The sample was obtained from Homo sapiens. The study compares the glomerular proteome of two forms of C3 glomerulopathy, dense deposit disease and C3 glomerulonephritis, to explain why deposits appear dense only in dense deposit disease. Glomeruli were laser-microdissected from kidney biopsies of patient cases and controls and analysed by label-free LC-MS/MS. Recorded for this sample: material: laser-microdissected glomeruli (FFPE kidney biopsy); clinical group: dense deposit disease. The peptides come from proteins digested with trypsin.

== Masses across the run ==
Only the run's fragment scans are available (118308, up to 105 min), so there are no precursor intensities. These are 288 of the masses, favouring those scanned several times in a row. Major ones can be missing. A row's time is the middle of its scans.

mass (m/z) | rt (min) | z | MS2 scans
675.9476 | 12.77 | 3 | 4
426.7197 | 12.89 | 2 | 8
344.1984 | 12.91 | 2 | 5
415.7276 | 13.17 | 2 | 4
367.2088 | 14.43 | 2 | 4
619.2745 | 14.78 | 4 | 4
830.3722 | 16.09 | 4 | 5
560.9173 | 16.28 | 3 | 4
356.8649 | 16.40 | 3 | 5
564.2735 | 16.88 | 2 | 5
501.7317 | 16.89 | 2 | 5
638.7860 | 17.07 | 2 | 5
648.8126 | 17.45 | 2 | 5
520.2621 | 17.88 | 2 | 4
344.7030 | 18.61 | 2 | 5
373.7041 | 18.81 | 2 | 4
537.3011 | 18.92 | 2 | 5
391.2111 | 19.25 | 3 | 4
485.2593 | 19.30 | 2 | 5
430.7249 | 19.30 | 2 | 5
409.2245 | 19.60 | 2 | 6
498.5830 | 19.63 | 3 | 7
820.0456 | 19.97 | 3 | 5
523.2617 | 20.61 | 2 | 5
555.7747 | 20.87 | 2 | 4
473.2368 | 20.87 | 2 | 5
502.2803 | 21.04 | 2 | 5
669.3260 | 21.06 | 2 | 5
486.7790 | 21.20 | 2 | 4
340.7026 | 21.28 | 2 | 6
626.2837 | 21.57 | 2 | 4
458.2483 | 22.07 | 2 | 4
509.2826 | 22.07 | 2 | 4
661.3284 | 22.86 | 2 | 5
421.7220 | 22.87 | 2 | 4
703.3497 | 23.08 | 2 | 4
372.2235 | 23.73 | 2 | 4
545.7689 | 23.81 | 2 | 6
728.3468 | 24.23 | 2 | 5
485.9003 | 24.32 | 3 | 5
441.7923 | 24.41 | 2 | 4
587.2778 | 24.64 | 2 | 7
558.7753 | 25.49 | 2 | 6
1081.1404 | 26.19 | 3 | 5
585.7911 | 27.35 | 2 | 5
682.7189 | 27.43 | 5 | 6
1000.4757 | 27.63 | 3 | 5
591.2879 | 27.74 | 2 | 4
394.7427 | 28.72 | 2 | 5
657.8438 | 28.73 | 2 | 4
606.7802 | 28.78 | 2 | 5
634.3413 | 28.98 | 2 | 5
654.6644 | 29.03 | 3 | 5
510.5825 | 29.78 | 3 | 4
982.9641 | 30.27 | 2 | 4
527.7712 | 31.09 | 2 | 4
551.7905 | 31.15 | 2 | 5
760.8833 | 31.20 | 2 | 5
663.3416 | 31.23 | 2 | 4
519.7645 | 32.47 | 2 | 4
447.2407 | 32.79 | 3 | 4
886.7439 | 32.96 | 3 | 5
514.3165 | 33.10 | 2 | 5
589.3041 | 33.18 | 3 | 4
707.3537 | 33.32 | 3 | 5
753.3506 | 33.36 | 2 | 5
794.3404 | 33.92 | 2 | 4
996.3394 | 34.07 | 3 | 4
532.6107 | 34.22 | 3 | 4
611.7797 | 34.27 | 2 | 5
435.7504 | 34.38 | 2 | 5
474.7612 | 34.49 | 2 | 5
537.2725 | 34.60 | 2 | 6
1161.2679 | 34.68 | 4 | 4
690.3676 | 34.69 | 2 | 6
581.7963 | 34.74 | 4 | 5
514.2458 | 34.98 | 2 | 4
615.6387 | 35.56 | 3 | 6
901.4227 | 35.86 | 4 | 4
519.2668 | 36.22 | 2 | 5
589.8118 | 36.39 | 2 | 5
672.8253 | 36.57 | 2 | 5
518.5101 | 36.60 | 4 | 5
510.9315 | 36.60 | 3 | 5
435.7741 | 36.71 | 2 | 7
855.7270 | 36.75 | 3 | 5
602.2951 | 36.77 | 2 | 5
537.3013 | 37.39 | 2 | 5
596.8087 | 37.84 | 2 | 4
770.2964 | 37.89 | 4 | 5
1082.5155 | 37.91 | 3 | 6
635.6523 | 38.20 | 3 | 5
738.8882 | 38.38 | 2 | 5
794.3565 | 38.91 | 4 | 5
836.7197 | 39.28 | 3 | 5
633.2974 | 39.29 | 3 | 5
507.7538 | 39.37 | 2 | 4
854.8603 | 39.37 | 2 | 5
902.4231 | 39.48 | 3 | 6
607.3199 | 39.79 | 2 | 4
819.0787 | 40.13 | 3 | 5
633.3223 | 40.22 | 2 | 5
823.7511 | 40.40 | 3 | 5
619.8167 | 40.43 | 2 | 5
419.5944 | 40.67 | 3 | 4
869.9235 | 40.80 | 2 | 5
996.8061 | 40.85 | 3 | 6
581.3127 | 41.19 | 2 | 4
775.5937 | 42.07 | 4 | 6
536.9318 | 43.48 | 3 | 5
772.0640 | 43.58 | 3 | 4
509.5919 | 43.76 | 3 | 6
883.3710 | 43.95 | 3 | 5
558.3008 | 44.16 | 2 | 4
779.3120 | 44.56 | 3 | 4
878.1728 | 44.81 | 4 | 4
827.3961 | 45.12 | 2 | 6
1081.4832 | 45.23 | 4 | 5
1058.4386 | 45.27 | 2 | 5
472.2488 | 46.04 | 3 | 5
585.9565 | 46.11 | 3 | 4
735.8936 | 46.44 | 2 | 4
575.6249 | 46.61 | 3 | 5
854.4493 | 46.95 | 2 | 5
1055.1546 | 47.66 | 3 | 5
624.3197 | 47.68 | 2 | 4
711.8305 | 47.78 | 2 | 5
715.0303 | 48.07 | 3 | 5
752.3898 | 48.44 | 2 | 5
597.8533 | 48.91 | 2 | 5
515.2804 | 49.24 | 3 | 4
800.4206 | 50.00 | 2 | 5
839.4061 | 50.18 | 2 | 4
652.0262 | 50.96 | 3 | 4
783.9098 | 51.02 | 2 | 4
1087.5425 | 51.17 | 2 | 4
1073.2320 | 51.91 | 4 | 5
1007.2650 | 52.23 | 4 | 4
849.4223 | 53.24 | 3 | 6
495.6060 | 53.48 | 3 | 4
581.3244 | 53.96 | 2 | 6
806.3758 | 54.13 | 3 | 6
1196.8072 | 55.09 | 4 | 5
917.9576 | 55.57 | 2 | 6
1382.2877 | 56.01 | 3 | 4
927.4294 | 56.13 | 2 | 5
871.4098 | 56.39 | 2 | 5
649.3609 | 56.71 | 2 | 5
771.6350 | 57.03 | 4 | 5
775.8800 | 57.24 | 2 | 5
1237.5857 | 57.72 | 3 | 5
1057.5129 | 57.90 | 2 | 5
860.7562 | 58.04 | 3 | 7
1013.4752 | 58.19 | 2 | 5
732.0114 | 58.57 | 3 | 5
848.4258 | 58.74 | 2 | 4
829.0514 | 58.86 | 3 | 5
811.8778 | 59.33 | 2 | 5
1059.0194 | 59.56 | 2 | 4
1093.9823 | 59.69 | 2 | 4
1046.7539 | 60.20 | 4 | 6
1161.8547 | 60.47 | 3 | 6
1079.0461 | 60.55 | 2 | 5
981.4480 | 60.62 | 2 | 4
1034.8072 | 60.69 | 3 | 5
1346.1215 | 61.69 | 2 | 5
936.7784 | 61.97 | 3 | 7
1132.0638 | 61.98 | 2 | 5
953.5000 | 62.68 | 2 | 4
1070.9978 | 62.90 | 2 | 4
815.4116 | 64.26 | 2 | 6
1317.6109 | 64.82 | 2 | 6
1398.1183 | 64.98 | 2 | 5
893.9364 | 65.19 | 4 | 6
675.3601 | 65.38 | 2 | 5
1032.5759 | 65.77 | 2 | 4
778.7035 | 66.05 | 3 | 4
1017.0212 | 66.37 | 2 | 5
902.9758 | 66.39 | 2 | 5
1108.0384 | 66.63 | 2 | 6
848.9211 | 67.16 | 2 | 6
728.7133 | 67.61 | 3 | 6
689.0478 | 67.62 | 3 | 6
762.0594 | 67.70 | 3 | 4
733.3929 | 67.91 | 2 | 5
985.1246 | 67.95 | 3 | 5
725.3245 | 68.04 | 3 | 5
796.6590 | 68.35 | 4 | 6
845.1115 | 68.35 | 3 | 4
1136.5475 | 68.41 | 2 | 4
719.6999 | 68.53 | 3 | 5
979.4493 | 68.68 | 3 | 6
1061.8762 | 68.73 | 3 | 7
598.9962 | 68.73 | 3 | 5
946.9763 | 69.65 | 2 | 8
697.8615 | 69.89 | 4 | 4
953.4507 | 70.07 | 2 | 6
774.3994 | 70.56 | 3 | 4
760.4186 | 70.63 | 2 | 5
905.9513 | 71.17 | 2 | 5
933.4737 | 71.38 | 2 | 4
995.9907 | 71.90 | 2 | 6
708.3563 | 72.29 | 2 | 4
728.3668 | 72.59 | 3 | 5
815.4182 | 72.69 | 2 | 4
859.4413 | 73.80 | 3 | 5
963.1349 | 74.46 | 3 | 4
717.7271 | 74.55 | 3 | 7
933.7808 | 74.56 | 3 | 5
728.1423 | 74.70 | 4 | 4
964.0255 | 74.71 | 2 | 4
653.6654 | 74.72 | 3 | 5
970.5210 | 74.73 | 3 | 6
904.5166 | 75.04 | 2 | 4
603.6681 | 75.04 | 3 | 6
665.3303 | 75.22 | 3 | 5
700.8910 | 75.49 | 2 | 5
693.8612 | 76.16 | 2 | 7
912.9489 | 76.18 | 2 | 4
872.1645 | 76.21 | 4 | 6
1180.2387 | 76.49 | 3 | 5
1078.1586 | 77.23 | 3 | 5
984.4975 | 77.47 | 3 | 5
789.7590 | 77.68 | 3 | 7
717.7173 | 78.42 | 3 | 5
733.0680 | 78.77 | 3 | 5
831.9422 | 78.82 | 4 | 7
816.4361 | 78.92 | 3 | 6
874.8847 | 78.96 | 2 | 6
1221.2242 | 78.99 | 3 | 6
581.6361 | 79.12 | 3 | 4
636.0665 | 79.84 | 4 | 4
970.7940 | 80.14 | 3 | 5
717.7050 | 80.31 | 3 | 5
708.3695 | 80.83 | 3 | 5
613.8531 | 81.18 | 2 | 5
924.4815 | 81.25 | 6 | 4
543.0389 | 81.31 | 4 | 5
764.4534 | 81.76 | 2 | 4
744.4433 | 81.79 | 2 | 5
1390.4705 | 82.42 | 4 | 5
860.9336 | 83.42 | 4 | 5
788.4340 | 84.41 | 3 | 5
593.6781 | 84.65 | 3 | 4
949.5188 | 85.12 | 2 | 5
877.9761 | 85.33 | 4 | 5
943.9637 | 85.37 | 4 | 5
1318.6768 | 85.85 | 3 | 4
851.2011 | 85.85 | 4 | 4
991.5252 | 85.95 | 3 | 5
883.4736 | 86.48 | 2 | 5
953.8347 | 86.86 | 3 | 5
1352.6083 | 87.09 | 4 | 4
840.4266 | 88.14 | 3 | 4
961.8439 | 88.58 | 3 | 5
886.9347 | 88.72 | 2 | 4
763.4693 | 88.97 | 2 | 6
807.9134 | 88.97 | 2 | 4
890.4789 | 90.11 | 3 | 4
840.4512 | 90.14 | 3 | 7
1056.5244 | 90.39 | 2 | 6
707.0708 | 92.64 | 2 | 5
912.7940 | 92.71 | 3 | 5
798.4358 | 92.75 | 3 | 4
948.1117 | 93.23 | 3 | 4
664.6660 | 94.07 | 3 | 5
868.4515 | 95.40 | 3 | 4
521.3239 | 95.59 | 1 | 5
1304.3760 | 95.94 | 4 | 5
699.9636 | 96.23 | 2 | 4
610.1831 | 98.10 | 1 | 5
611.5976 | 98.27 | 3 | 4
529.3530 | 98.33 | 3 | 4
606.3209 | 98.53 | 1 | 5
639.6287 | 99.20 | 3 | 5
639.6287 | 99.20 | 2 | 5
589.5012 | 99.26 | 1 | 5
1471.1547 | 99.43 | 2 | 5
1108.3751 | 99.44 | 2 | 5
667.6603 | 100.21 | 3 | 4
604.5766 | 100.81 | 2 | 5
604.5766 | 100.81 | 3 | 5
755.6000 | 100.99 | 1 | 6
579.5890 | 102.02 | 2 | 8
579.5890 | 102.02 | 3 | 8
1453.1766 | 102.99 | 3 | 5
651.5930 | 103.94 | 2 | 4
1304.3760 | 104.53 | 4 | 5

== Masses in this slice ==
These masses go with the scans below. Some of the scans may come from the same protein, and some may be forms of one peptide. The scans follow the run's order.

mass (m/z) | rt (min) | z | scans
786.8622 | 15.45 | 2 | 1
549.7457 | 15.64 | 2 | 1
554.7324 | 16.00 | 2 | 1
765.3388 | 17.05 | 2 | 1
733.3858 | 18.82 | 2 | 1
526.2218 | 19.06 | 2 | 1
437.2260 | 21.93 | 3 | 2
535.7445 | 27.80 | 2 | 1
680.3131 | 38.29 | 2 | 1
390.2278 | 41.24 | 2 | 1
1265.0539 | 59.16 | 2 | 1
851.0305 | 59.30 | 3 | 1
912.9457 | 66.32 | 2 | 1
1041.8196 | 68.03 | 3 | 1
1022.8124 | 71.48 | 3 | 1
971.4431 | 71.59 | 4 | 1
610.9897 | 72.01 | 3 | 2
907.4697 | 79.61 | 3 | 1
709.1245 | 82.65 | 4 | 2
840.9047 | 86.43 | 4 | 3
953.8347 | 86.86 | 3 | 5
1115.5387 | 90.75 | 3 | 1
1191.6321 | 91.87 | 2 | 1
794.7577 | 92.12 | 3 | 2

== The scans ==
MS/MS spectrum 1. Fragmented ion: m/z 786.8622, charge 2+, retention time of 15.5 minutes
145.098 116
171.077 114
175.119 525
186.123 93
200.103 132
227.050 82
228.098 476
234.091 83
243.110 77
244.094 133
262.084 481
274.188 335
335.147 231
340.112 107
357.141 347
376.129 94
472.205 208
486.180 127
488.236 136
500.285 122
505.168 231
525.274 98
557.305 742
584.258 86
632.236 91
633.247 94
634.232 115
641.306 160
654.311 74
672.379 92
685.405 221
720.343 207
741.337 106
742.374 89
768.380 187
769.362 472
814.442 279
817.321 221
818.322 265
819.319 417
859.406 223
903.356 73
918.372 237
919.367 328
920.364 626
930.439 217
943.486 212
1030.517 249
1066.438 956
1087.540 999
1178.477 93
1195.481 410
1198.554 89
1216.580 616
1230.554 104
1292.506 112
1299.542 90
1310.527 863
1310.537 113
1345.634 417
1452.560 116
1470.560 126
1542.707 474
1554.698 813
Match: [Delta:H(2)C(2)]-SNEEGSEEKGPEVR - moderate
Explained peaks: y10 = 1087.540, y5 = 557.305, y11 = 1216.580, y1 = 175.119, b2 = 228.098, y12 = 1345.634, b3 = 357.141, y2 = 274.188, y7 = 814.442, y9 = 1030.517, y6 = 685.405, y8 = 943.486, a2 = 200.103, b4 = 486.180, y4 = 500.285, b3-NH3 = 340.112, b12 = 1299.542

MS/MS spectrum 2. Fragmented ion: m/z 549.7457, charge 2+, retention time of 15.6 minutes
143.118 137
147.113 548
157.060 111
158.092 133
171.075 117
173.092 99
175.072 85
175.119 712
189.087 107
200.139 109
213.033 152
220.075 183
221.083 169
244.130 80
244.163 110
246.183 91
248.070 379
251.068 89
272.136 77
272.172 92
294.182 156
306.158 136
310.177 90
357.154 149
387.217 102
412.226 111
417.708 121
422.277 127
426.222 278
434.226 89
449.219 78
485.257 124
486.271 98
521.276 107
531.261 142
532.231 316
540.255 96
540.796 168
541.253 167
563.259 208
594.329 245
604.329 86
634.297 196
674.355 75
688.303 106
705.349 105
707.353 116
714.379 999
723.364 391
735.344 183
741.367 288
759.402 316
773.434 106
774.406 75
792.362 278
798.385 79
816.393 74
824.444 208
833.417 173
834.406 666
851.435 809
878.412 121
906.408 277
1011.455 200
Match: SC[Carbamidomethyl]QEGDKFK - very high
Explained peaks: y7 = 851.435, y7-NH3 = 834.406, y1 = 147.113, y6 = 723.364, b2 = 248.070, y7^2 = 426.222, y5 = 594.329, y8 = 1011.455, a2 = 220.075, y7-H2O = 833.417, y2 = 294.182, y3 = 422.277, y7-NH3^2 = 417.708, y6-H2O = 705.349

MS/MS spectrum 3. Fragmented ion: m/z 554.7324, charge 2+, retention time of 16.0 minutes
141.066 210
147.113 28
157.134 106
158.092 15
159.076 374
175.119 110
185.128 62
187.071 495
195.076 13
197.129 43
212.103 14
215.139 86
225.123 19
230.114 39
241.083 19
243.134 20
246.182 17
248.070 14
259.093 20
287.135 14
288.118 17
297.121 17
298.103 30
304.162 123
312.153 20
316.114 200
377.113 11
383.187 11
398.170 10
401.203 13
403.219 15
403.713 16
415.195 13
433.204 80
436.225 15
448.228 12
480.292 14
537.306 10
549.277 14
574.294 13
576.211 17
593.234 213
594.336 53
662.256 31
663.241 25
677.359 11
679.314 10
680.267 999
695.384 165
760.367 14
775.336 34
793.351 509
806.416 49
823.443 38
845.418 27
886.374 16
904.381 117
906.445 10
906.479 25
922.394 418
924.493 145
Match: GEELSC[Carbamidomethyl]EER - very high
Explained peaks: y5 = 680.267, y6 = 793.351, b2 = 187.071, y7 = 922.394, a2 = 159.076, y4 = 593.234, b3 = 316.114, y2 = 304.162, y7-H2O = 904.381, y1 = 175.119, int. EL-CO = 215.139, y3 = 433.204, y6-H2O = 775.336, y5-H2O = 662.256, b3-H2O = 298.103, y5-NH3 = 663.241, int. EL = 243.134, int. EE = 259.093, int. EL-H2O = 225.123, int. EE-H2O = 241.083, a3 = 288.118, y4-NH3 = 576.211, y4^2 = 297.121, y1-NH3 = 158.092, int. SC[Carbamidomethyl] = 248.070, y2-NH3 = 287.135, y3-H2O = 415.195, int. SC[Carbamidomethyl]E = 377.113
Probable second peptide in the scan: ALTQTGGPHVK/2 at m/z 554.81, with y1 = 147.113, b2 = 185.128, y2 = 246.182, y4 = 480.292, y6 = 594.336, y7 = 695.384, y8 = 823.443, y9 = 924.493

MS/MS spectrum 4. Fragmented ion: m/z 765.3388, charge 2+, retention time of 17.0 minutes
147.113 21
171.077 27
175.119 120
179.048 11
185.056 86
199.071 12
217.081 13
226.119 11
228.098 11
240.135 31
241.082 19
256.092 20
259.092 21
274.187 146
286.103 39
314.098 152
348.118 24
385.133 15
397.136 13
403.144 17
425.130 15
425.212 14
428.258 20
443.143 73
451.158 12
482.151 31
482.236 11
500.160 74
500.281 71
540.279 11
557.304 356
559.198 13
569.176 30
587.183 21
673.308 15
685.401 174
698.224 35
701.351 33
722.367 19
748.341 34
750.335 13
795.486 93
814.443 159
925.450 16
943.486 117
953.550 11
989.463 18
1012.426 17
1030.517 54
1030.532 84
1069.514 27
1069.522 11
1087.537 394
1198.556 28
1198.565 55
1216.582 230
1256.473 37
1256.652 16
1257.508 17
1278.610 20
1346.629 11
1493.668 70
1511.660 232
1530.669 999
Match: SN[Ammonia-loss]EEGSEEKGPEVR - moderate
Explained peaks: y10 = 1087.537, y5 = 557.304, y11 = 1216.582, y6 = 685.401, y7 = 814.443, b3 = 314.098, y2 = 274.187, y1 = 175.119, y8 = 943.486, b2 = 185.056, b5 = 500.160, b4 = 443.143, y4 = 500.281, y11-H2O = 1198.565, y9 = 1030.517, a3 = 286.103, b7-H2O = 698.224, b5-H2O = 482.151, int. EE = 259.092, int. EE-H2O = 241.082, int. EEGS = 403.144, y12^2 = 673.308, b4-H2O = 425.130, int. SE = 217.081, int. SE-H2O = 199.071, y5-NH3 = 540.279, y10-H2O = 1069.522

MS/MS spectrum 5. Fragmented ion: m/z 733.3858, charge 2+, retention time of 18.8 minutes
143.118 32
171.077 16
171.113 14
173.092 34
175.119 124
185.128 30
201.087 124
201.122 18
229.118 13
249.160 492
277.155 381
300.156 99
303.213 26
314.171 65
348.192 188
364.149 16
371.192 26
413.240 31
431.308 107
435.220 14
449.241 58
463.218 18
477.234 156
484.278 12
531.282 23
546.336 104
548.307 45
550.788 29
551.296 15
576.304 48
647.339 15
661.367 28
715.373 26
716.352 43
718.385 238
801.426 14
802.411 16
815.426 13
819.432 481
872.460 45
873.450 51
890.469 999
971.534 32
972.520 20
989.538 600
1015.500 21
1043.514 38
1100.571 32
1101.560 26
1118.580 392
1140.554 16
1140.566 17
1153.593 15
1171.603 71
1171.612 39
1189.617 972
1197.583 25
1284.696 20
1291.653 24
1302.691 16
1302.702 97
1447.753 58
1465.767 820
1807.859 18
Match: YLAEVATGDDKKR - very high
Explained peaks: y8 = 890.469, y11 = 1189.617, p = 1465.767, y9 = 989.538, a2 = 249.160, y7 = 819.432, y10 = 1118.580, b2 = 277.155, y6 = 718.385, b3 = 348.192, b4 = 477.234, int. AE = 201.087, y1 = 175.119, y3 = 431.308, y4 = 546.336, int. AEV = 300.156, y12 = 1302.702, y11-H2O = 1171.603, int. LAE = 314.171, a4 = 449.241, y8-NH3 = 873.450, b5 = 576.304, a5 = 548.307, y8-H2O = 872.460, int. AT = 173.092, int. VA-CO = 143.118, y9-H2O = 971.534, y10-H2O = 1100.571, int. LAEV = 413.240, int. LA = 185.128, y10-H2O^2 = 550.788, y5 = 661.367, y10-NH3 = 1101.560, y2 = 303.213, int. AEVA = 371.192, b12 = 1291.653, y12-H2O = 1284.696, y9-NH3 = 972.520, int. EV-CO = 201.122, y7-NH3 = 802.411, b6 = 647.339, y7-H2O = 801.426, int. VA = 171.113, int. EV = 229.118

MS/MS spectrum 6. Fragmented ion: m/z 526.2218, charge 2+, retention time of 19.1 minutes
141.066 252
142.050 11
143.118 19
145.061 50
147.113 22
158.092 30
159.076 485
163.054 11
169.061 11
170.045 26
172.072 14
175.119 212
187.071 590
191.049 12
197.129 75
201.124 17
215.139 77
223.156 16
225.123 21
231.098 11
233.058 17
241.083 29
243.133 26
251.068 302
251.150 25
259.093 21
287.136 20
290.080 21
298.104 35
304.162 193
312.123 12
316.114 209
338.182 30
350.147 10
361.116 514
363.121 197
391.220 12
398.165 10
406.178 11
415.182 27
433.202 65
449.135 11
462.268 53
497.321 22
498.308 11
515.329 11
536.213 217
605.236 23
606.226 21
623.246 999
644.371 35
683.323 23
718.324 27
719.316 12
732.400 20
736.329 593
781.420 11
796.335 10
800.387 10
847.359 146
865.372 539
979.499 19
Compared with scan 3, this peptide measures about 57.02 Da lighter. Recurring here: scan 3's b2, b3, y1, y2 and y3. Shifted by that mass: scan 3's y4 to 536.213, y5 to 623.246, y6 to 736.329, y7 to 865.372.
Match: GEELSCEER - very high
Explained peaks: y5 = 623.246, y6 = 736.329, b2 = 187.071, y7 = 865.372, a2 = 159.076, y4 = 536.213, y1 = 175.119, b3 = 316.114, y2 = 304.162, y7-H2O = 847.359, int. EL-CO = 215.139, y3 = 433.202, b3-H2O = 298.104, y1-NH3 = 158.092, int. EE-H2O = 241.083, y6-H2O = 718.324, int. EL = 243.133, y5-H2O = 605.236, int. EL-H2O = 225.123, int. EE = 259.093, y2-NH3 = 287.136, int. CE = 233.058, int. LS = 201.124, y5^2 = 312.123, int. SC = 191.049, b2-H2O = 169.061, int. SCEE = 449.135, int. EE-CO = 231.098, int. SC-CO = 163.054

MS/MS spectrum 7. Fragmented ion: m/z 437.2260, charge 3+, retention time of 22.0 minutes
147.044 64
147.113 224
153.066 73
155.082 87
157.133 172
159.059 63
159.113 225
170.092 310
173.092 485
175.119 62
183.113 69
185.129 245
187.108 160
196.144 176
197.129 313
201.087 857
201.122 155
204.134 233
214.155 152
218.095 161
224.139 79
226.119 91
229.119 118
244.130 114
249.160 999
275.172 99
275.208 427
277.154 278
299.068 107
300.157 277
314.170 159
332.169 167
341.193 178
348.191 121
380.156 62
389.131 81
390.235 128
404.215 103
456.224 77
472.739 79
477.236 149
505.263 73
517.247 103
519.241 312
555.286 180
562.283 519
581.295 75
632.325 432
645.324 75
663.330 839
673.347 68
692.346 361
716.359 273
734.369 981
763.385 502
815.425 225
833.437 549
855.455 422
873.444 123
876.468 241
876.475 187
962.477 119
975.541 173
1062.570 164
Relative to scan 5, this peptide measures about 156.10 Da lighter. The peaks in common include that scan's b2, b3 and b4. Shifted by that mass: that scan's y2 to 147.113 (y1 here), y3 to 275.208 (y2 here), y4 to 390.235 (y3 here), y5 to 505.263 (y4 here), y6 to 562.283 (y5 here).
Match: YLAEVATGDDKK - very high
Explained peaks: a2 = 249.160, y7 = 734.369, int. AE = 201.087, y6 = 663.330, y8 = 833.437, y5 = 562.283, int. AT = 173.092, y2 = 275.208, b2 = 277.154, int. AEV = 300.157, y7-H2O = 716.359, int. LA = 185.129, y8-H2O = 815.425, y1 = 147.113, int. LA-CO = 157.133, y6^2 = 332.169, y3-NH3^2 = 187.108, int. LAE = 314.170, int. EV-CO = 201.122, b4 = 477.236, y3 = 390.235, b3 = 348.191, y9 = 962.477, int. EV = 229.119, y4-H2O^2 = 244.130, int. AT-H2O = 155.082, int. TGDD = 389.131, y9-H2O^2 = 472.739, y6-H2O = 645.324, y4 = 505.263
Probable second peptide in the scan: QILDEAGK/2 at m/z 437.24, with y2 = 204.134, y3 = 275.172, y4 = 404.215, y5 = 519.241, y6 = 632.325

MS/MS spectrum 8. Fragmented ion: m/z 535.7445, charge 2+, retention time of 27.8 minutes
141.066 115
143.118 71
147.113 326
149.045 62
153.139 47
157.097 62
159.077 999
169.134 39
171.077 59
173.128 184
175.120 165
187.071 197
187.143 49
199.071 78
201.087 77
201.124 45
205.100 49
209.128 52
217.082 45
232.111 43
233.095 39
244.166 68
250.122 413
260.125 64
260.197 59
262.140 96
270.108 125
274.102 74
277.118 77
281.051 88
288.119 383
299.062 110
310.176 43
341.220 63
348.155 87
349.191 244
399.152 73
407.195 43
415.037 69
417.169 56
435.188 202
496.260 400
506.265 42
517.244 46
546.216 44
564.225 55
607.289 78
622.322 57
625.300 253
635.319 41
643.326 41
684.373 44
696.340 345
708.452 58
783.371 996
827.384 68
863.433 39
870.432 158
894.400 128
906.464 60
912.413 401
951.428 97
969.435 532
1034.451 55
Match: TGESAEFVCK - very high
Explained peaks: b2 = 159.077, y7 = 783.371, y9 = 969.435, y2 = 250.122, y8 = 912.413, y4 = 496.260, b3 = 288.119, y6 = 696.340, y1 = 147.113, y5 = 625.300, y3 = 349.191, int. SAEF = 435.188, int. GE = 187.071, y8-H2O = 894.400, b3-H2O = 270.108, b2-H2O = 141.066, y9-H2O = 951.428, int. AEF = 348.155, int. ES-H2O = 199.071, y5-H2O = 607.289, int. AE = 201.087, int. EF = 277.118, int. GES = 274.102, a3 = 260.125, int. ES = 217.082, y2-H2O = 232.111, y2-NH3 = 233.095

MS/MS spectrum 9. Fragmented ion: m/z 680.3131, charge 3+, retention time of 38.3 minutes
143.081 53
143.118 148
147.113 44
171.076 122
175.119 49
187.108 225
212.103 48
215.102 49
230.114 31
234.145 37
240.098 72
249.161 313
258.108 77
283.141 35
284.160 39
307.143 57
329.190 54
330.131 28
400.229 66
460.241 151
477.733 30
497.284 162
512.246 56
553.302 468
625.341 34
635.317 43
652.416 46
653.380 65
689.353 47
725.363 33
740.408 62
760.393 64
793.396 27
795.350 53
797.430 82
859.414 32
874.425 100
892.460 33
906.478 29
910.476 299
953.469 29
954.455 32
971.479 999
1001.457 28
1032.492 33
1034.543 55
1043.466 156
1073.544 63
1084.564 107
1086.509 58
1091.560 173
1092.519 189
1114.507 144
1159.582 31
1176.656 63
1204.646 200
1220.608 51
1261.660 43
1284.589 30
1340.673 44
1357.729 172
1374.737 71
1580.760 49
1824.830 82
Match: DVDEC[Carbamidomethyl]SLKPSIC[Carbamidomethyl]GTAVC[Carbamidomethyl]K - high
Explained peaks: a2 = 187.108, y10 = 1092.519, y16 = 1824.830, y2 = 307.143, y7 = 795.350, y11 = 1220.608, y14 = 1580.760, b2 = 215.102, y1 = 147.113, y6 = 635.317, b3 = 330.131
Probable second peptide in the scan: YLIPNATQPESK/2 at m/z 680.86, with y2 = 234.145, y4 = 460.241, y8 = 874.425, y9 = 971.479, y10 = 1084.564

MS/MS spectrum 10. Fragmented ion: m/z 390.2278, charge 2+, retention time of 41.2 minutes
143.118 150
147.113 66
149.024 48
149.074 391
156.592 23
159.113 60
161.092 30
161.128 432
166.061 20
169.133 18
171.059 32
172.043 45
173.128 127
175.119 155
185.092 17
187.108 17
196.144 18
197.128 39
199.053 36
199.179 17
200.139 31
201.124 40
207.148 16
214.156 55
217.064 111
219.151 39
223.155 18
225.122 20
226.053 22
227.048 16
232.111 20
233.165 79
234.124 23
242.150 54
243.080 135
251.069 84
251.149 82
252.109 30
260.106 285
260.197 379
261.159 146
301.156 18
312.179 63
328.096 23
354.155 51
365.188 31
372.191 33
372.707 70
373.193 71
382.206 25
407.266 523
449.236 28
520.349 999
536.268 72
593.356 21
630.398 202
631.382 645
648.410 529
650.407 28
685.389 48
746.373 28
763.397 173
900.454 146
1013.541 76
Match: MGAIFLK - low; or GMAIFLK - very low
The peaks leave doubt about the order of one residue pair.
Explained peaks under the best match: y4 = 520.349, y6-NH3 = 631.382, y6 = 648.410, y3 = 407.266, y2 = 260.197, b3 = 260.106, int. IF = 261.159, int. IF-CO = 233.165, b4 = 373.193, y1 = 147.113, int. GAI = 242.150, b2-H2O = 171.059, a3 = 232.111

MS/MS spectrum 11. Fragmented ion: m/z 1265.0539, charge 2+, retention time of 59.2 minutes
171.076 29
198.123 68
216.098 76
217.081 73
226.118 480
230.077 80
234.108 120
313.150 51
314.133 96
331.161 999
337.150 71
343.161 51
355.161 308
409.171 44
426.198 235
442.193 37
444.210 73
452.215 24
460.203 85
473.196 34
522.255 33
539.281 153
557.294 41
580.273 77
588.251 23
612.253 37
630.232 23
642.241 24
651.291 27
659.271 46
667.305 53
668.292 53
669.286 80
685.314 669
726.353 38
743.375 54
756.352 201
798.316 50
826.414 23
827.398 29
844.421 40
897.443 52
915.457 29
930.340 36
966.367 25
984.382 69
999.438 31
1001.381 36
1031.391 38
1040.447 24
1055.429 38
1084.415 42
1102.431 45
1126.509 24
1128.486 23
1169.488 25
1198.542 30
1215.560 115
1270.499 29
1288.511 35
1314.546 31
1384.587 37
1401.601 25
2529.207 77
Match: DNLTLWTADNAGEEGGEAPQEPQS - very high
Explained peaks: y3 = 331.161, y6 = 685.314, int. PQ = 226.118, int. PQE = 355.161, b4-H2O = 426.198, y7 = 756.352, b5-H2O = 539.281, y2 = 234.108, b11 = 1215.560, y3-NH3 = 314.133, y4 = 460.203, b2 = 230.077, int. PQEPQ = 580.273, y2-H2O = 216.098, b4 = 444.210, y2-NH3 = 217.081, int. PQE-H2O = 337.150, int. PQ-CO = 198.123, b6 = 743.375, y6-H2O = 667.305, y6-NH3 = 668.292, b8-H2O = 897.443, b3 = 343.161, y3-H2O = 313.150, b5 = 557.294, b7 = 844.421, y4-H2O = 442.193, y13 = 1314.546, y10 = 999.438, b11-NH3 = 1198.542, b8 = 915.457, b7-NH3 = 827.398, b10-H2O = 1126.509, int. PQEP = 452.215, y11 = 1128.486, b7-H2O = 826.414

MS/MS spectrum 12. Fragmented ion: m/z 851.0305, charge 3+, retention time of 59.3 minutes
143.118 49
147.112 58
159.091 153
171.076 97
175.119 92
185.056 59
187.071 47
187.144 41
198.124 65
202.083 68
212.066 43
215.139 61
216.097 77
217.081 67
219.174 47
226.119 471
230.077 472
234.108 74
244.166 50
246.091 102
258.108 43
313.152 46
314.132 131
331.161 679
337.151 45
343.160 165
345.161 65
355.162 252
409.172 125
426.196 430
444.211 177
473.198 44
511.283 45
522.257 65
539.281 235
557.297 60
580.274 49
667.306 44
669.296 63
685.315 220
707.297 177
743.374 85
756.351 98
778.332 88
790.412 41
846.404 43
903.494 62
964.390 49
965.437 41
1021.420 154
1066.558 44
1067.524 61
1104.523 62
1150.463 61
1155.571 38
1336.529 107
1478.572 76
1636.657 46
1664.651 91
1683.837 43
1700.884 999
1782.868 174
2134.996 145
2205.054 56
Compared with scan 11, the neutral mass is about 21.98 Da heavier. Recurring here: scan 11's b3, b4, b5, b6, y2, y3, y6 and y7. Shifted by that mass: scan 11's y10 to 1021.420, y11 to 1150.463, y13 to 1336.529.
Match: DNLTLWTADNAGEEGGEAPQEPQS with a sodium ion in place of a proton (+21.982 Da) (unlocalised) - high
Explained peaks: y3 = 331.161, b2 = 230.077, int. PQ = 226.119, b4-H2O = 426.196, int. PQE = 355.162, b5-H2O = 539.281, y6 = 685.315, b4 = 444.211, b3 = 343.160, y10 = 1021.420, imm. W = 159.091, y3-NH3 = 314.132, y13 = 1336.529, y7 = 756.351, b6 = 743.374, y2-H2O = 216.097, y2 = 234.108, a2 = 202.083, y2-NH3 = 217.081, int. PQ-CO = 198.124, int. LT = 215.139, y11 = 1150.463, b5 = 557.297, int. PQEPQ = 580.274, y9 = 964.390, int. AD = 187.071, y3-H2O = 313.152, int. PQE-H2O = 337.151, y6-H2O = 667.306, int. QE = 258.108, b2-H2O = 212.066, int. LT-CO = 187.144

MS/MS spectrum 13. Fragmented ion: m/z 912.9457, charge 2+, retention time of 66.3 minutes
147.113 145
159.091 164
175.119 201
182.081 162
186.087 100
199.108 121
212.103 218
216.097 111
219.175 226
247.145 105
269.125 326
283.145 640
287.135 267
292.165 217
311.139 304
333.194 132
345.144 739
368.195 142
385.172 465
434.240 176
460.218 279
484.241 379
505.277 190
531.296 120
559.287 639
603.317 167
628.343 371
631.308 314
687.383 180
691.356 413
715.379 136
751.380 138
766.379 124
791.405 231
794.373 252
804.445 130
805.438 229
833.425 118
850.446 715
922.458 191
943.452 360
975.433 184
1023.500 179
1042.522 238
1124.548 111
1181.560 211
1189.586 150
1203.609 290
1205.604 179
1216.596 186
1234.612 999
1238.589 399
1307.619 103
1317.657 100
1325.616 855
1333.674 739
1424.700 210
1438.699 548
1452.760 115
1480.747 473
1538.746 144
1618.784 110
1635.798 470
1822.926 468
Match: YKPFSQVPTGEVFYY - very high
Explained peaks: b11 = 1234.612, b12 = 1333.674, y2 = 345.144, b7 = 850.446, int. PFSQV = 559.287, b13 = 1480.747, int. PTGE = 385.172, int. PTGEV = 484.241, int. PTGEVF = 631.308, int. PFSQ = 460.218, b2 = 292.165, b11-H2O = 1216.596, y1 = 182.081, b6 = 751.380, b7-NH3 = 833.425, a13 = 1452.760

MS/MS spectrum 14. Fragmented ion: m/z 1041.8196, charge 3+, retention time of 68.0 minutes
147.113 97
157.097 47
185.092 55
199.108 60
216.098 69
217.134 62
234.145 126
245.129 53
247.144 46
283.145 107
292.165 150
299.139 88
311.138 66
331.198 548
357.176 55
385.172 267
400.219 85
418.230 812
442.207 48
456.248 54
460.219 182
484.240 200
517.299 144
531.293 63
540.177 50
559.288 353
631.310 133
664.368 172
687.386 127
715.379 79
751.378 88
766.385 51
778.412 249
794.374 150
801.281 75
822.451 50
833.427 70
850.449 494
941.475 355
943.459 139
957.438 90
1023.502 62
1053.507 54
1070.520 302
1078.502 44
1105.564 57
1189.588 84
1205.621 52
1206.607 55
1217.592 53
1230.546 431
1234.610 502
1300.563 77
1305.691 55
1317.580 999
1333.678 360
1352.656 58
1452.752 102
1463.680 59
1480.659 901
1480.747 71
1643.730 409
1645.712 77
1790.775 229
Relative to scan 13, the neutral mass is about 1298.56 Da heavier. Recurring here: that scan's b2, b6, b7, b11, b12 and b13.
Match: YKPFSQVPTGEVFYYSC[Carbamidomethyl]EYNFVSPSK - very high
Explained peaks: y11 = 1317.580, y4 = 418.230, y3 = 331.198, b11 = 1234.610, b7 = 850.449, y10 = 1230.546, b12 = 1333.678, y8 = 941.475, int. PFSQV = 559.288, y9 = 1070.520, int. PTGE = 385.172, y7 = 778.412, y14 = 1790.775, int. PTGEV = 484.240, int. PFSQ = 460.219, y6 = 664.368, b2 = 292.165, y5 = 517.299, int. PTGEVF = 631.310, y2 = 234.145, int. FY-CO = 283.145, a13 = 1452.752, y1 = 147.113, b6 = 751.378, y4-H2O = 400.219, y11-NH3 = 1300.563, b13 = 1480.747, b7-NH3 = 833.427, int. SQ = 216.098, int. FY = 311.138, int. PF-CO = 217.134, int. PT = 199.108, b10 = 1105.564, a12 = 1305.691, int. SP = 185.092, b11-NH3 = 1217.592, int. PF = 245.129, int. YSC[Carbamidomethyl]E = 540.177, a7 = 822.451, y3-H2O^2 = 157.097, int. VF = 247.144

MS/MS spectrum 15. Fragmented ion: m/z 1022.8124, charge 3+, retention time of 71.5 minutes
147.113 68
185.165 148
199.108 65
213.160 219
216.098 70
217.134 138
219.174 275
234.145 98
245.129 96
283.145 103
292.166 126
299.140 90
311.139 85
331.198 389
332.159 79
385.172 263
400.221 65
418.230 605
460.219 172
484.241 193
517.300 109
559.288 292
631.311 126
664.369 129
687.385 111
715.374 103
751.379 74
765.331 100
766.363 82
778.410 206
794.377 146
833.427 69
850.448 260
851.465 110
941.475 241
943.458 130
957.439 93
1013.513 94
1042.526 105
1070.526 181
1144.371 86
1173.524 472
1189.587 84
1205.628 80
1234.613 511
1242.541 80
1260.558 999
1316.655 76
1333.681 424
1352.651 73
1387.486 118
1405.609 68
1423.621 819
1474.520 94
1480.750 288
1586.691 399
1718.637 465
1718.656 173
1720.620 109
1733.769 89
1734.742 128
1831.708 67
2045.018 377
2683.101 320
Against scan 14, this peptide measures about 57.02 Da lighter. Recurring here: that scan's y2, y3, y4, y5, y6, y7, y8 and y9. Moved by the same mass: scan 14's y10 to 1173.524, y11 to 1260.558, y14 to 1733.769.
Match: YKPFSQVPTGEVFYYSCEYNFVSPSK - very high
Explained peaks: y11 = 1260.558, y12 = 1423.621, y4 = 418.230, b11 = 1234.613, y10 = 1173.524, b12 = 1333.681, y13 = 1586.691, y3 = 331.198, int. PFSQV = 559.288, b13 = 1480.750, int. PTGE = 385.172, b7 = 850.448, y8 = 941.475, y7 = 778.410, int. PTGEV = 484.241, y9 = 1070.526, int. PFSQ = 460.219, int. PF-CO = 217.134, y6 = 664.369, int. PTGEVF = 631.311, b2 = 292.166, y5 = 517.300, int. FY-CO = 283.145, y2 = 234.145, int. PF = 245.129, y14 = 1733.769, int. FY = 311.139, y11-H2O = 1242.541, int. PFS = 332.159, b12-NH3 = 1316.655, b6 = 751.379, int. SQ = 216.098, b7-NH3 = 833.427, y1 = 147.113, y12-H2O = 1405.609, int. PT = 199.108, y4-H2O = 400.221

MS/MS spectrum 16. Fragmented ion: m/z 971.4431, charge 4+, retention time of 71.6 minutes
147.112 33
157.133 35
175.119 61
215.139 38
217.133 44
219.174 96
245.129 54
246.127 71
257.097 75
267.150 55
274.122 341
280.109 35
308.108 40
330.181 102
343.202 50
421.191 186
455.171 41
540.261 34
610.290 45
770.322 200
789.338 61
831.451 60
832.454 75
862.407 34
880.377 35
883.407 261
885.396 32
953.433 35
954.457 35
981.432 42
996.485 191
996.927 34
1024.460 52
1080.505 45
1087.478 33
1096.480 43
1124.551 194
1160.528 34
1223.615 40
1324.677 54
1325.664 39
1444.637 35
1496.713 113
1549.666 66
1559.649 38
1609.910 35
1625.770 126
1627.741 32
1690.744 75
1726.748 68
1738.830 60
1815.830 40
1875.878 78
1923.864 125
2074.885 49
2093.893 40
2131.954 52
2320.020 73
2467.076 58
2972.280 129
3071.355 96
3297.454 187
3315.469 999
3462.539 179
Match: LC[Carbamidomethyl]FFPFVEN[Ammonia-loss]GHSESSGQTHLEGDTVQIIC[Carbamidomethyl]NTGYR - low; or LC[Carbamidomethyl]FFPFVENGHSESSGQ[Ammonia-loss]THLEGDTVQIIC[Carbamidomethyl]NTGYR - very low
Too few site-determining ions to place the modification firmly.
Explained peaks under the best match: y30 = 3315.469, b2 = 274.122, y7 = 883.407, y6 = 770.322, y9 = 1124.551, y8 = 996.485, y30-H2O = 3297.454, b3 = 421.191, y31 = 3462.539, y27 = 2972.280, y14 = 1625.770, y13 = 1496.713, y28 = 3071.355, y16 = 1875.878, a2 = 246.127, y1 = 175.119, y15 = 1738.830, y11 = 1324.677, int. FP = 245.129, y28^3 = 1024.460, y5 = 610.290, int. FP-CO = 217.133, int. C[Carbamidomethyl]FF = 455.171, int. C[Carbamidomethyl]F = 308.108, y10 = 1223.615, int. C[Carbamidomethyl]F-CO = 280.109

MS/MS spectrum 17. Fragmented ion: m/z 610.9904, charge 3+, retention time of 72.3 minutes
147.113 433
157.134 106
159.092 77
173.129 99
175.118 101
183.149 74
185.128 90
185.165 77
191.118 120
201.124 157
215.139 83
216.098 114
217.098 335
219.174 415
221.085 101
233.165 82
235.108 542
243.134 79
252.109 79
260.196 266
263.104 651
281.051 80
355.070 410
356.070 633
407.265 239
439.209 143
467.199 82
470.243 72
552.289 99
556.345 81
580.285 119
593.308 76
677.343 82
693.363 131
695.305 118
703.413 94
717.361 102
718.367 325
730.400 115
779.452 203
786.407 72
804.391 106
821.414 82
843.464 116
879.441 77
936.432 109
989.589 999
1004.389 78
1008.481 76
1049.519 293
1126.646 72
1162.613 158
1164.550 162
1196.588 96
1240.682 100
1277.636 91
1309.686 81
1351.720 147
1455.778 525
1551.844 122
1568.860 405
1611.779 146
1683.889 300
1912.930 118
Match: FDLSQNHPLGMAIFLK - very high
Explained peaks: y9 = 989.589, b2 = 263.104, a2 = 235.108, y13 = 1455.778, y1 = 147.113, y14 = 1568.860, y15 = 1683.889, y2 = 260.196, y3 = 407.265, y7 = 779.452, int. LS = 201.124, y12-NH3 = 1351.720, y14-NH3 = 1551.844, int. SQ = 216.098, int. AI-CO = 157.134, y11 = 1240.682, int. LS-CO = 173.129, int. AI = 185.128, int. SQNH = 467.199, int. NH = 252.109, int. PLGMA = 470.243, y10 = 1126.646

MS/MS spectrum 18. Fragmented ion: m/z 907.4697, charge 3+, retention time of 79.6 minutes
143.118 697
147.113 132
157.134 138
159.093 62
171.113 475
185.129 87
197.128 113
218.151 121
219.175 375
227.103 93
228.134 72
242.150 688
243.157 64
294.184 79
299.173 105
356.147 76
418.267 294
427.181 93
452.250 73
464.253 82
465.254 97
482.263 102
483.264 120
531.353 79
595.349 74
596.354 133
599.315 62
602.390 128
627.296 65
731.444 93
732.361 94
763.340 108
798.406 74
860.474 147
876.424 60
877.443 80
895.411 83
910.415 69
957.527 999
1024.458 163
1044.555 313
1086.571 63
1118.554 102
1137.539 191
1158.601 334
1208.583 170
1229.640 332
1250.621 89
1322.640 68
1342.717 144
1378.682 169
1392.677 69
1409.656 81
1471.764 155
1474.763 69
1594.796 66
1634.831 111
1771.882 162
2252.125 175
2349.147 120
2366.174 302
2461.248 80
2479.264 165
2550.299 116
Match: GLALNFSVFHYEIANSPEEAISLAK - very high
Explained peaks: y9 = 957.527, a2 = 143.118, b3 = 242.150, b2 = 171.113, y11 = 1158.601, y12 = 1229.640, y10 = 1044.555, y21 = 2366.174, y4 = 418.267, y20 = 2252.125, b12 = 1378.682, y22 = 2479.264, y16 = 1771.882, y14 = 1471.764, y8 = 860.474, y13 = 1342.717, int. LA-CO = 157.134, y1 = 147.113, y6 = 602.390, y2 = 218.151, y21-NH3 = 2349.147, y23 = 2550.299, y15 = 1634.831, int. ALN = 299.173, int. PE = 227.103, int. PEEA = 427.181, int. LA = 185.129, y16-H2O^2 = 877.443, y22-H2O = 2461.248, y5 = 531.353, int. PEE = 356.147, b5-NH3 = 452.250, int. LN = 228.134, int. PEEAIS = 627.296, b10 = 1086.571, b6-NH3 = 599.315

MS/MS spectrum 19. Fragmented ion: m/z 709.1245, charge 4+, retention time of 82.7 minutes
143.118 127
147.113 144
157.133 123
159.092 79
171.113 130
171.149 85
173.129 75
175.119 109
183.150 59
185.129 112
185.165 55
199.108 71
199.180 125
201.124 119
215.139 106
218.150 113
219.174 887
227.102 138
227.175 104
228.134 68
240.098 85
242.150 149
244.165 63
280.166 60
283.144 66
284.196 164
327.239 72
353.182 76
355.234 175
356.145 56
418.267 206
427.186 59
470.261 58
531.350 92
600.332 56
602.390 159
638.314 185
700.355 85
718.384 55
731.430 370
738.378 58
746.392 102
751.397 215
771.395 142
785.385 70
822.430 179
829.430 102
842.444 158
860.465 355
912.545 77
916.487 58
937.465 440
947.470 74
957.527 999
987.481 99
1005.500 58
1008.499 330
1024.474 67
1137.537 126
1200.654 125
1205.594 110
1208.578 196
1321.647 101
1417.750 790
Against scan 18, the neutral mass is about 113.08 Da heavier. The peaks in common include that scan's y1, y2, y4, y5, y6, y8 and y9. Shifted by that mass: that scan's b2 to 284.196 (b3 here), b3 to 355.234 (b4 here).
Match: LGLALNFSVFHYEIANSPEEAISLAK - very high
Explained peaks: y9 = 957.527, y7 = 731.430, y8 = 860.465, y4 = 418.267, b4 = 355.234, b3 = 284.196, y6 = 602.390, int. GLA = 242.150, y1 = 147.113, b2 = 171.113, a2 = 143.118, y2-NH3 = 201.124, y2 = 218.150, b13^2 = 746.392, b15-H2O^2 = 829.430, y5 = 531.350, a4 = 327.239, y9-H2O^2 = 470.261, int. PEE = 356.145, b11^2 = 600.332

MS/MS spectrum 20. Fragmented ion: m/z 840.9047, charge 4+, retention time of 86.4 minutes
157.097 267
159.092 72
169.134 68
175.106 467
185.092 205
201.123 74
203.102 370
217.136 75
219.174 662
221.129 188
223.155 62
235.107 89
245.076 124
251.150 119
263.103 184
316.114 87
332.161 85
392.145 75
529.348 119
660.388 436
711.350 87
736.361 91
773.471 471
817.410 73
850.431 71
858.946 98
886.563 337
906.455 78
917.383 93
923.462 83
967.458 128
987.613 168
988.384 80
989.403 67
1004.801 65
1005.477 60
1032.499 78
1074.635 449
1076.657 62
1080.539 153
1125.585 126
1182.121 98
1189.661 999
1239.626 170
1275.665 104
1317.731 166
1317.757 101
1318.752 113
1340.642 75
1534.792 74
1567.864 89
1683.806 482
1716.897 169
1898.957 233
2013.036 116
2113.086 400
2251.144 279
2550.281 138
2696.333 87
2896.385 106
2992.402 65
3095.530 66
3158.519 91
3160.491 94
Match: TTFDEAM[Oxidation]ADLHTLSEDSYKDSTLIMQLLR - very high
Explained peaks: y10 = 1189.661, y6 = 773.471, a2 = 175.106, y9 = 1074.635, y5 = 660.388, y18 = 2113.086, b2 = 203.102, y7 = 886.563, y16 = 1898.957, b2-H2O = 185.092, int. FD = 263.103, y21^2 = 1239.626, y8 = 987.613, y19^2 = 1125.585, int. DE = 245.076, y4 = 529.348, int. LH = 251.150, y11 iso1 = 1318.752, y25 = 2896.385, y11 = 1317.757, y20^2 = 1182.121, y27 = 3158.519, int. FD-CO = 235.107, y13 = 1567.864, int. DEA = 316.114, y23 = 2696.333, b3-H2O = 332.161, y15^2 = 906.455, int. FDE = 392.145, int. LS = 201.123, y22^3 = 850.431, int. LH-CO = 223.155

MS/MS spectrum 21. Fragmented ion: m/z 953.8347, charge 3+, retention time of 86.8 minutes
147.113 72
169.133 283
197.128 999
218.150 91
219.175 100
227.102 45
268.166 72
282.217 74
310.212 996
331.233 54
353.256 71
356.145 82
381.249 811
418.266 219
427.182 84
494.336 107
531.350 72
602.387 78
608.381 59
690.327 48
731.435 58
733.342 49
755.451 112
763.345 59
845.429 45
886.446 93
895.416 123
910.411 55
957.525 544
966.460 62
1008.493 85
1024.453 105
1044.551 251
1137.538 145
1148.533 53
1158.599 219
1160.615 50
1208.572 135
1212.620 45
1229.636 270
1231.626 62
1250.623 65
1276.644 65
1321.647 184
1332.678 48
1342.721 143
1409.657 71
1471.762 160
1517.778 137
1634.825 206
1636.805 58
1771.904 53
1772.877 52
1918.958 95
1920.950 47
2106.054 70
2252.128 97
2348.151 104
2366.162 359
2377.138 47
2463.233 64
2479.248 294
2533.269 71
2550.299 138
Against scan 19, the neutral mass is about 26.01 Da heavier. The peaks in common include scan 19's y1, y2, y4, y5, y6, y7 and y9. Shifted by that mass: that scan's b2 to 197.128, b3 to 310.212, b4 to 381.249.
Match: [Delta:H(2)C(2)]-LGLALNFSVFHYEIANSPEEAISLAK - high
Explained peaks: b2 = 197.128, b3 = 310.212, b4 = 381.249, y9 = 957.525, y21 = 2366.162, y22 = 2479.248, a2 = 169.133, y12 = 1229.636, y10 = 1044.551, y11 = 1158.599, y4 = 418.266, y15 = 1634.825, y14 = 1471.762, y13 = 1342.721, y23 = 2550.299, b13 = 1517.778, b7 = 755.451, b5 = 494.336, y21-H2O = 2348.151, y20 = 2252.128, y17 = 1918.958, y16^2 = 886.446, y2 = 218.150, int. PEEA = 427.182, int. PEE = 356.145, y6 = 602.387, a3 = 282.217, y1 = 147.113, y5 = 531.350, a4 = 353.256, y23-NH3 = 2533.269, y22-NH3^2 = 1231.626, b6 = 608.381, y7 = 731.435, y3 = 331.233, y12-NH3 = 1212.620, int. PE = 227.102

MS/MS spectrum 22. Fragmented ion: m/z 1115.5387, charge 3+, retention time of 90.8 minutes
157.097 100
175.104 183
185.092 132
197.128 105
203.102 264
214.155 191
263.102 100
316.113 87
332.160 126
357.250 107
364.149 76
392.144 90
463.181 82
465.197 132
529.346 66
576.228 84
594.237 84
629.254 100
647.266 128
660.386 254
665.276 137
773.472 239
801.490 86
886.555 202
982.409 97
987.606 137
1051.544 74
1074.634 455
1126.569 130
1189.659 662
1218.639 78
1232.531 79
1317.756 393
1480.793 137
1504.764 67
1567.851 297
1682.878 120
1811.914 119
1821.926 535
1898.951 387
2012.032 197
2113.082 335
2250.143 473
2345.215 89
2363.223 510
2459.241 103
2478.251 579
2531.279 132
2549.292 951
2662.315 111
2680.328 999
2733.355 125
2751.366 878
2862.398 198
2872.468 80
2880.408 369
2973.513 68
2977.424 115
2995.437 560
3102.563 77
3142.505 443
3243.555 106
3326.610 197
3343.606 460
Against scan 20, the neutral mass is about 16.00 Da lighter. Shared peaks include scan 20's y7, y8, y9, y10, y11, y13, y16 and y18. Moved by the same mass: scan 20's y23 to 2680.328, y25 to 2880.408, y27 to 3142.505.
Match: TTFDEAMADLHTLSEDSYKDSTLIMQLLR - very high
Explained peaks: y23 = 2680.328, y22 = 2549.292, y24 = 2751.366, y10 = 1189.659, y21 = 2478.251, y26 = 2995.437, y20 = 2363.223, y19 = 2250.143, y9 = 1074.634, y27 = 3142.505, y11 = 1317.756, y16 = 1898.951, y25 = 2880.408, y18 = 2113.082, y13 = 1567.851, b2 = 203.102, y5 = 660.386, y6 = 773.472, y7 = 886.555, y25-H2O = 2862.398, y17 = 2012.032, b6 = 665.276, y8 = 987.606, b2-H2O = 185.092, y22-H2O = 2531.279, b4 = 465.197, b6-H2O = 647.266, b3-H2O = 332.160, y24-H2O = 2733.355, y14 = 1682.878, y15 = 1811.914, y26-H2O = 2977.424, y23-H2O = 2662.315, y28 = 3243.555, int. FD = 263.102, int. FDE = 392.144, y20-H2O = 2345.215, int. DEA = 316.113, b5 = 594.237, b5-H2O = 576.228, int. FDEA = 463.181, b11 = 1232.531, int. TFD = 364.149, y4 = 529.346
Probable second peptide in the scan: QIETGPFLEAVSHLPPFFDC[Carbamidomethyl]LGSPVFTPIK/3 at m/z 1115.24, with y3 = 357.250, y7 = 801.490, y16 = 1821.926, y26 = 2872.468, y27 = 2973.513, y28 = 3102.563

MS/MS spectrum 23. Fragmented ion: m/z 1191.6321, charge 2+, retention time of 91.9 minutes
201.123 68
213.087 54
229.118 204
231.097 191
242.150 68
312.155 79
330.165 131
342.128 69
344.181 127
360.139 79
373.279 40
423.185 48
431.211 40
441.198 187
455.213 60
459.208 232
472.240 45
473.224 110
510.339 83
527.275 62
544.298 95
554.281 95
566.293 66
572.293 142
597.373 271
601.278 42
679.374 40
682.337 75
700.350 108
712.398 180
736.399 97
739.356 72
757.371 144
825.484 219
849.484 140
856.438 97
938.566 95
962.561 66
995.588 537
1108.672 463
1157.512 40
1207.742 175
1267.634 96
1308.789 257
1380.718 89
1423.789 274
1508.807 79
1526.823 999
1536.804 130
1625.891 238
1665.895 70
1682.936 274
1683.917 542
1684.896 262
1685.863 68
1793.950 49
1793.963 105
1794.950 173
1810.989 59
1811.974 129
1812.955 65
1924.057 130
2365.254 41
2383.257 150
Match: VETELQGVCDTVLGLLDSHLIK - very high
Explained peaks: y14 = 1526.823, y9 = 995.588, y10 = 1108.672, y5 = 597.373, y12 = 1308.789, y15 = 1625.891, b4 = 459.208, y7 = 825.484, b2 = 229.118, int. ET = 231.097, b4-H2O = 441.198, y6 = 712.398, y11 = 1207.742, b7 = 757.371, b5 = 572.293, b3 = 330.165, y18 = 1924.057, int. TEL = 344.181, int. ETEL = 473.224, b6 = 700.350, b8 = 856.438, a5 = 544.298, b5-H2O = 554.281, y8 = 938.566, y4 = 510.339, y14-H2O = 1508.807, b3-H2O = 312.155, int. ETE = 360.139, b6-H2O = 682.337, b7-H2O = 739.356, y16-NH3 = 1665.895, int. ETE-H2O = 342.128, int. LQ = 242.150, a2 = 201.123, int. ET-H2O = 213.087, y17-NH3 = 1793.950, int. TELQ = 472.240, y3 = 373.279, a4 = 431.211, b11-H2O = 1157.512

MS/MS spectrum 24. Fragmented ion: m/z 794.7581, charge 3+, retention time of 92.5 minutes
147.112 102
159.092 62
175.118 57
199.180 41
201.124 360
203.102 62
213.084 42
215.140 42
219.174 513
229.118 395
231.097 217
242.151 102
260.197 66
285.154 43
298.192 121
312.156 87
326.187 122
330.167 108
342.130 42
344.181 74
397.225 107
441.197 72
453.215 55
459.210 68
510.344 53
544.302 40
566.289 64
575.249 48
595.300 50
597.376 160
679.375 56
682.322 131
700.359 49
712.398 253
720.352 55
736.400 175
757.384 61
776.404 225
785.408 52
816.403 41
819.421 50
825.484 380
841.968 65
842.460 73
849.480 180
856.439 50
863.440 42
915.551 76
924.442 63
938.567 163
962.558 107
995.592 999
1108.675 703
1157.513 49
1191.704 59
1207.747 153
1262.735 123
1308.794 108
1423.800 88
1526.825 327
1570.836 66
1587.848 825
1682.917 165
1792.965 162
The same neutral mass as scan 23, at another charge. The peaks in common include that scan's y6, y7, y8, y9, y10, y11, y12 and y14.
Match: VETELQGVCDTVLGLLDSHLIK - very high
Explained peaks: y9 = 995.592, y10 = 1108.675, b2 = 229.118, y7 = 825.484, a2 = 201.124, y14 = 1526.825, y6 = 712.398, int. ET = 231.097, y16 = 1682.917, y8 = 938.567, y17-H2O = 1792.965, y5 = 597.376, y11 = 1207.747, b3 = 330.167, y12 = 1308.794, y1 = 147.112, int. LQ = 242.151, y13 = 1423.800, b3-H2O = 312.156, int. TEL = 344.181, b4-H2O = 441.197, b4 = 459.210, y2 = 260.197, y16^2 = 841.968, int. ET-CO = 203.102, b7 = 757.384, y4 = 510.344, b8 = 856.439, b6 = 700.359, b11-H2O = 1157.513, int. QGV = 285.154

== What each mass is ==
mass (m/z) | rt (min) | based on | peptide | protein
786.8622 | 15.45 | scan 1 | [Delta:H(2)C(2)]-SNEEGSEEKGPEVR (uncertain) | SFN, if the peptide is right
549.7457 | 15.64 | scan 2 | SC[Carbamidomethyl]QEGDKFK | S100A2
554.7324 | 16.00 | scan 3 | GEELSC[Carbamidomethyl]EER | SFN
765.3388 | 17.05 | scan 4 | SN[Ammonia-loss]EEGSEEKGPEVR (uncertain) | SFN, if the peptide is right
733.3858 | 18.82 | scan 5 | YLAEVATGDDKKR | SFN
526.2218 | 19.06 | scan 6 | GEELSCEER | SFN
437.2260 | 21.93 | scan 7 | YLAEVATGDDKK | SFN
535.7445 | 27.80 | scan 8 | TGESAEFVCK | CFHR1
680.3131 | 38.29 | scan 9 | DVDEC[Carbamidomethyl]SLKPSIC[Carbamidomethyl]GTAVC[Carbamidomethyl]K | PROS1
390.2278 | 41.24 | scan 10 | MGAIFLK (only a guess) | -
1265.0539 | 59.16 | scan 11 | DNLTLWTADNAGEEGGEAPQEPQS | SFN
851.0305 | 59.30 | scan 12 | DNLTLWTADNAGEEGGEAPQEPQS, carrying a sodium ion in place of a proton (+21.982 Da) at an undetermined site | SFN
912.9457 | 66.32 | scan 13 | YKPFSQVPTGEVFYY | CFHR1 (or a close relative)
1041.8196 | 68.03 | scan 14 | YKPFSQVPTGEVFYYSC[Carbamidomethyl]EYNFVSPSK | CFHR1 (or a close relative)
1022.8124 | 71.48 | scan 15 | YKPFSQVPTGEVFYYSCEYNFVSPSK | CFHR1 (or a close relative)
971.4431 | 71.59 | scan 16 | LC[Carbamidomethyl]FFPFVEN[Ammonia-loss]GHSESSGQTHLEGDTVQIIC[Carbamidomethyl]NTGYR (only a guess) | CFHR1 (or a close relative), if the peptide is right
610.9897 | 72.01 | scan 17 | FDLSQNHPLGMAIFLK | FASN
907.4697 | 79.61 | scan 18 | GLALNFSVFHYEIANSPEEAISLAK | SFN
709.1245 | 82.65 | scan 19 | LGLALNFSVFHYEIANSPEEAISLAK | SFN
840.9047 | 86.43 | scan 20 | TTFDEAM[Oxidation]ADLHTLSEDSYKDSTLIMQLLR | SFN
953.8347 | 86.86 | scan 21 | [Delta:H(2)C(2)]-LGLALNFSVFHYEIANSPEEAISLAK | SFN
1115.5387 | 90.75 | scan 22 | TTFDEAMADLHTLSEDSYKDSTLIMQLLR | SFN
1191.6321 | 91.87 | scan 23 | VETELQGVCDTVLGLLDSHLIK | SFN
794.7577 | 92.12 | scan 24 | VETELQGVCDTVLGLLDSHLIK | SFN

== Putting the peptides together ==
- Scans 3, 5, 6, 7, 11, 12, 18, 19, 20, 21, 22, 23 and 24: 8 peptides of 14-3-3 protein sigma (SFN, P31947). These scans cover residues 33-41, 88-109, 130-142 and 170-248 of its 248 residues. Scans 1 and 4 may belong here too.
- Scans 8, 13, 14 and 15: 3 peptides of Complement factor H-related protein 1 (CFHR1, Q03591). These scans cover residues 39-64 and 292-301 of its 330 residues. 2 of the peptides could also come from a close relative. Scan 16 may belong here too.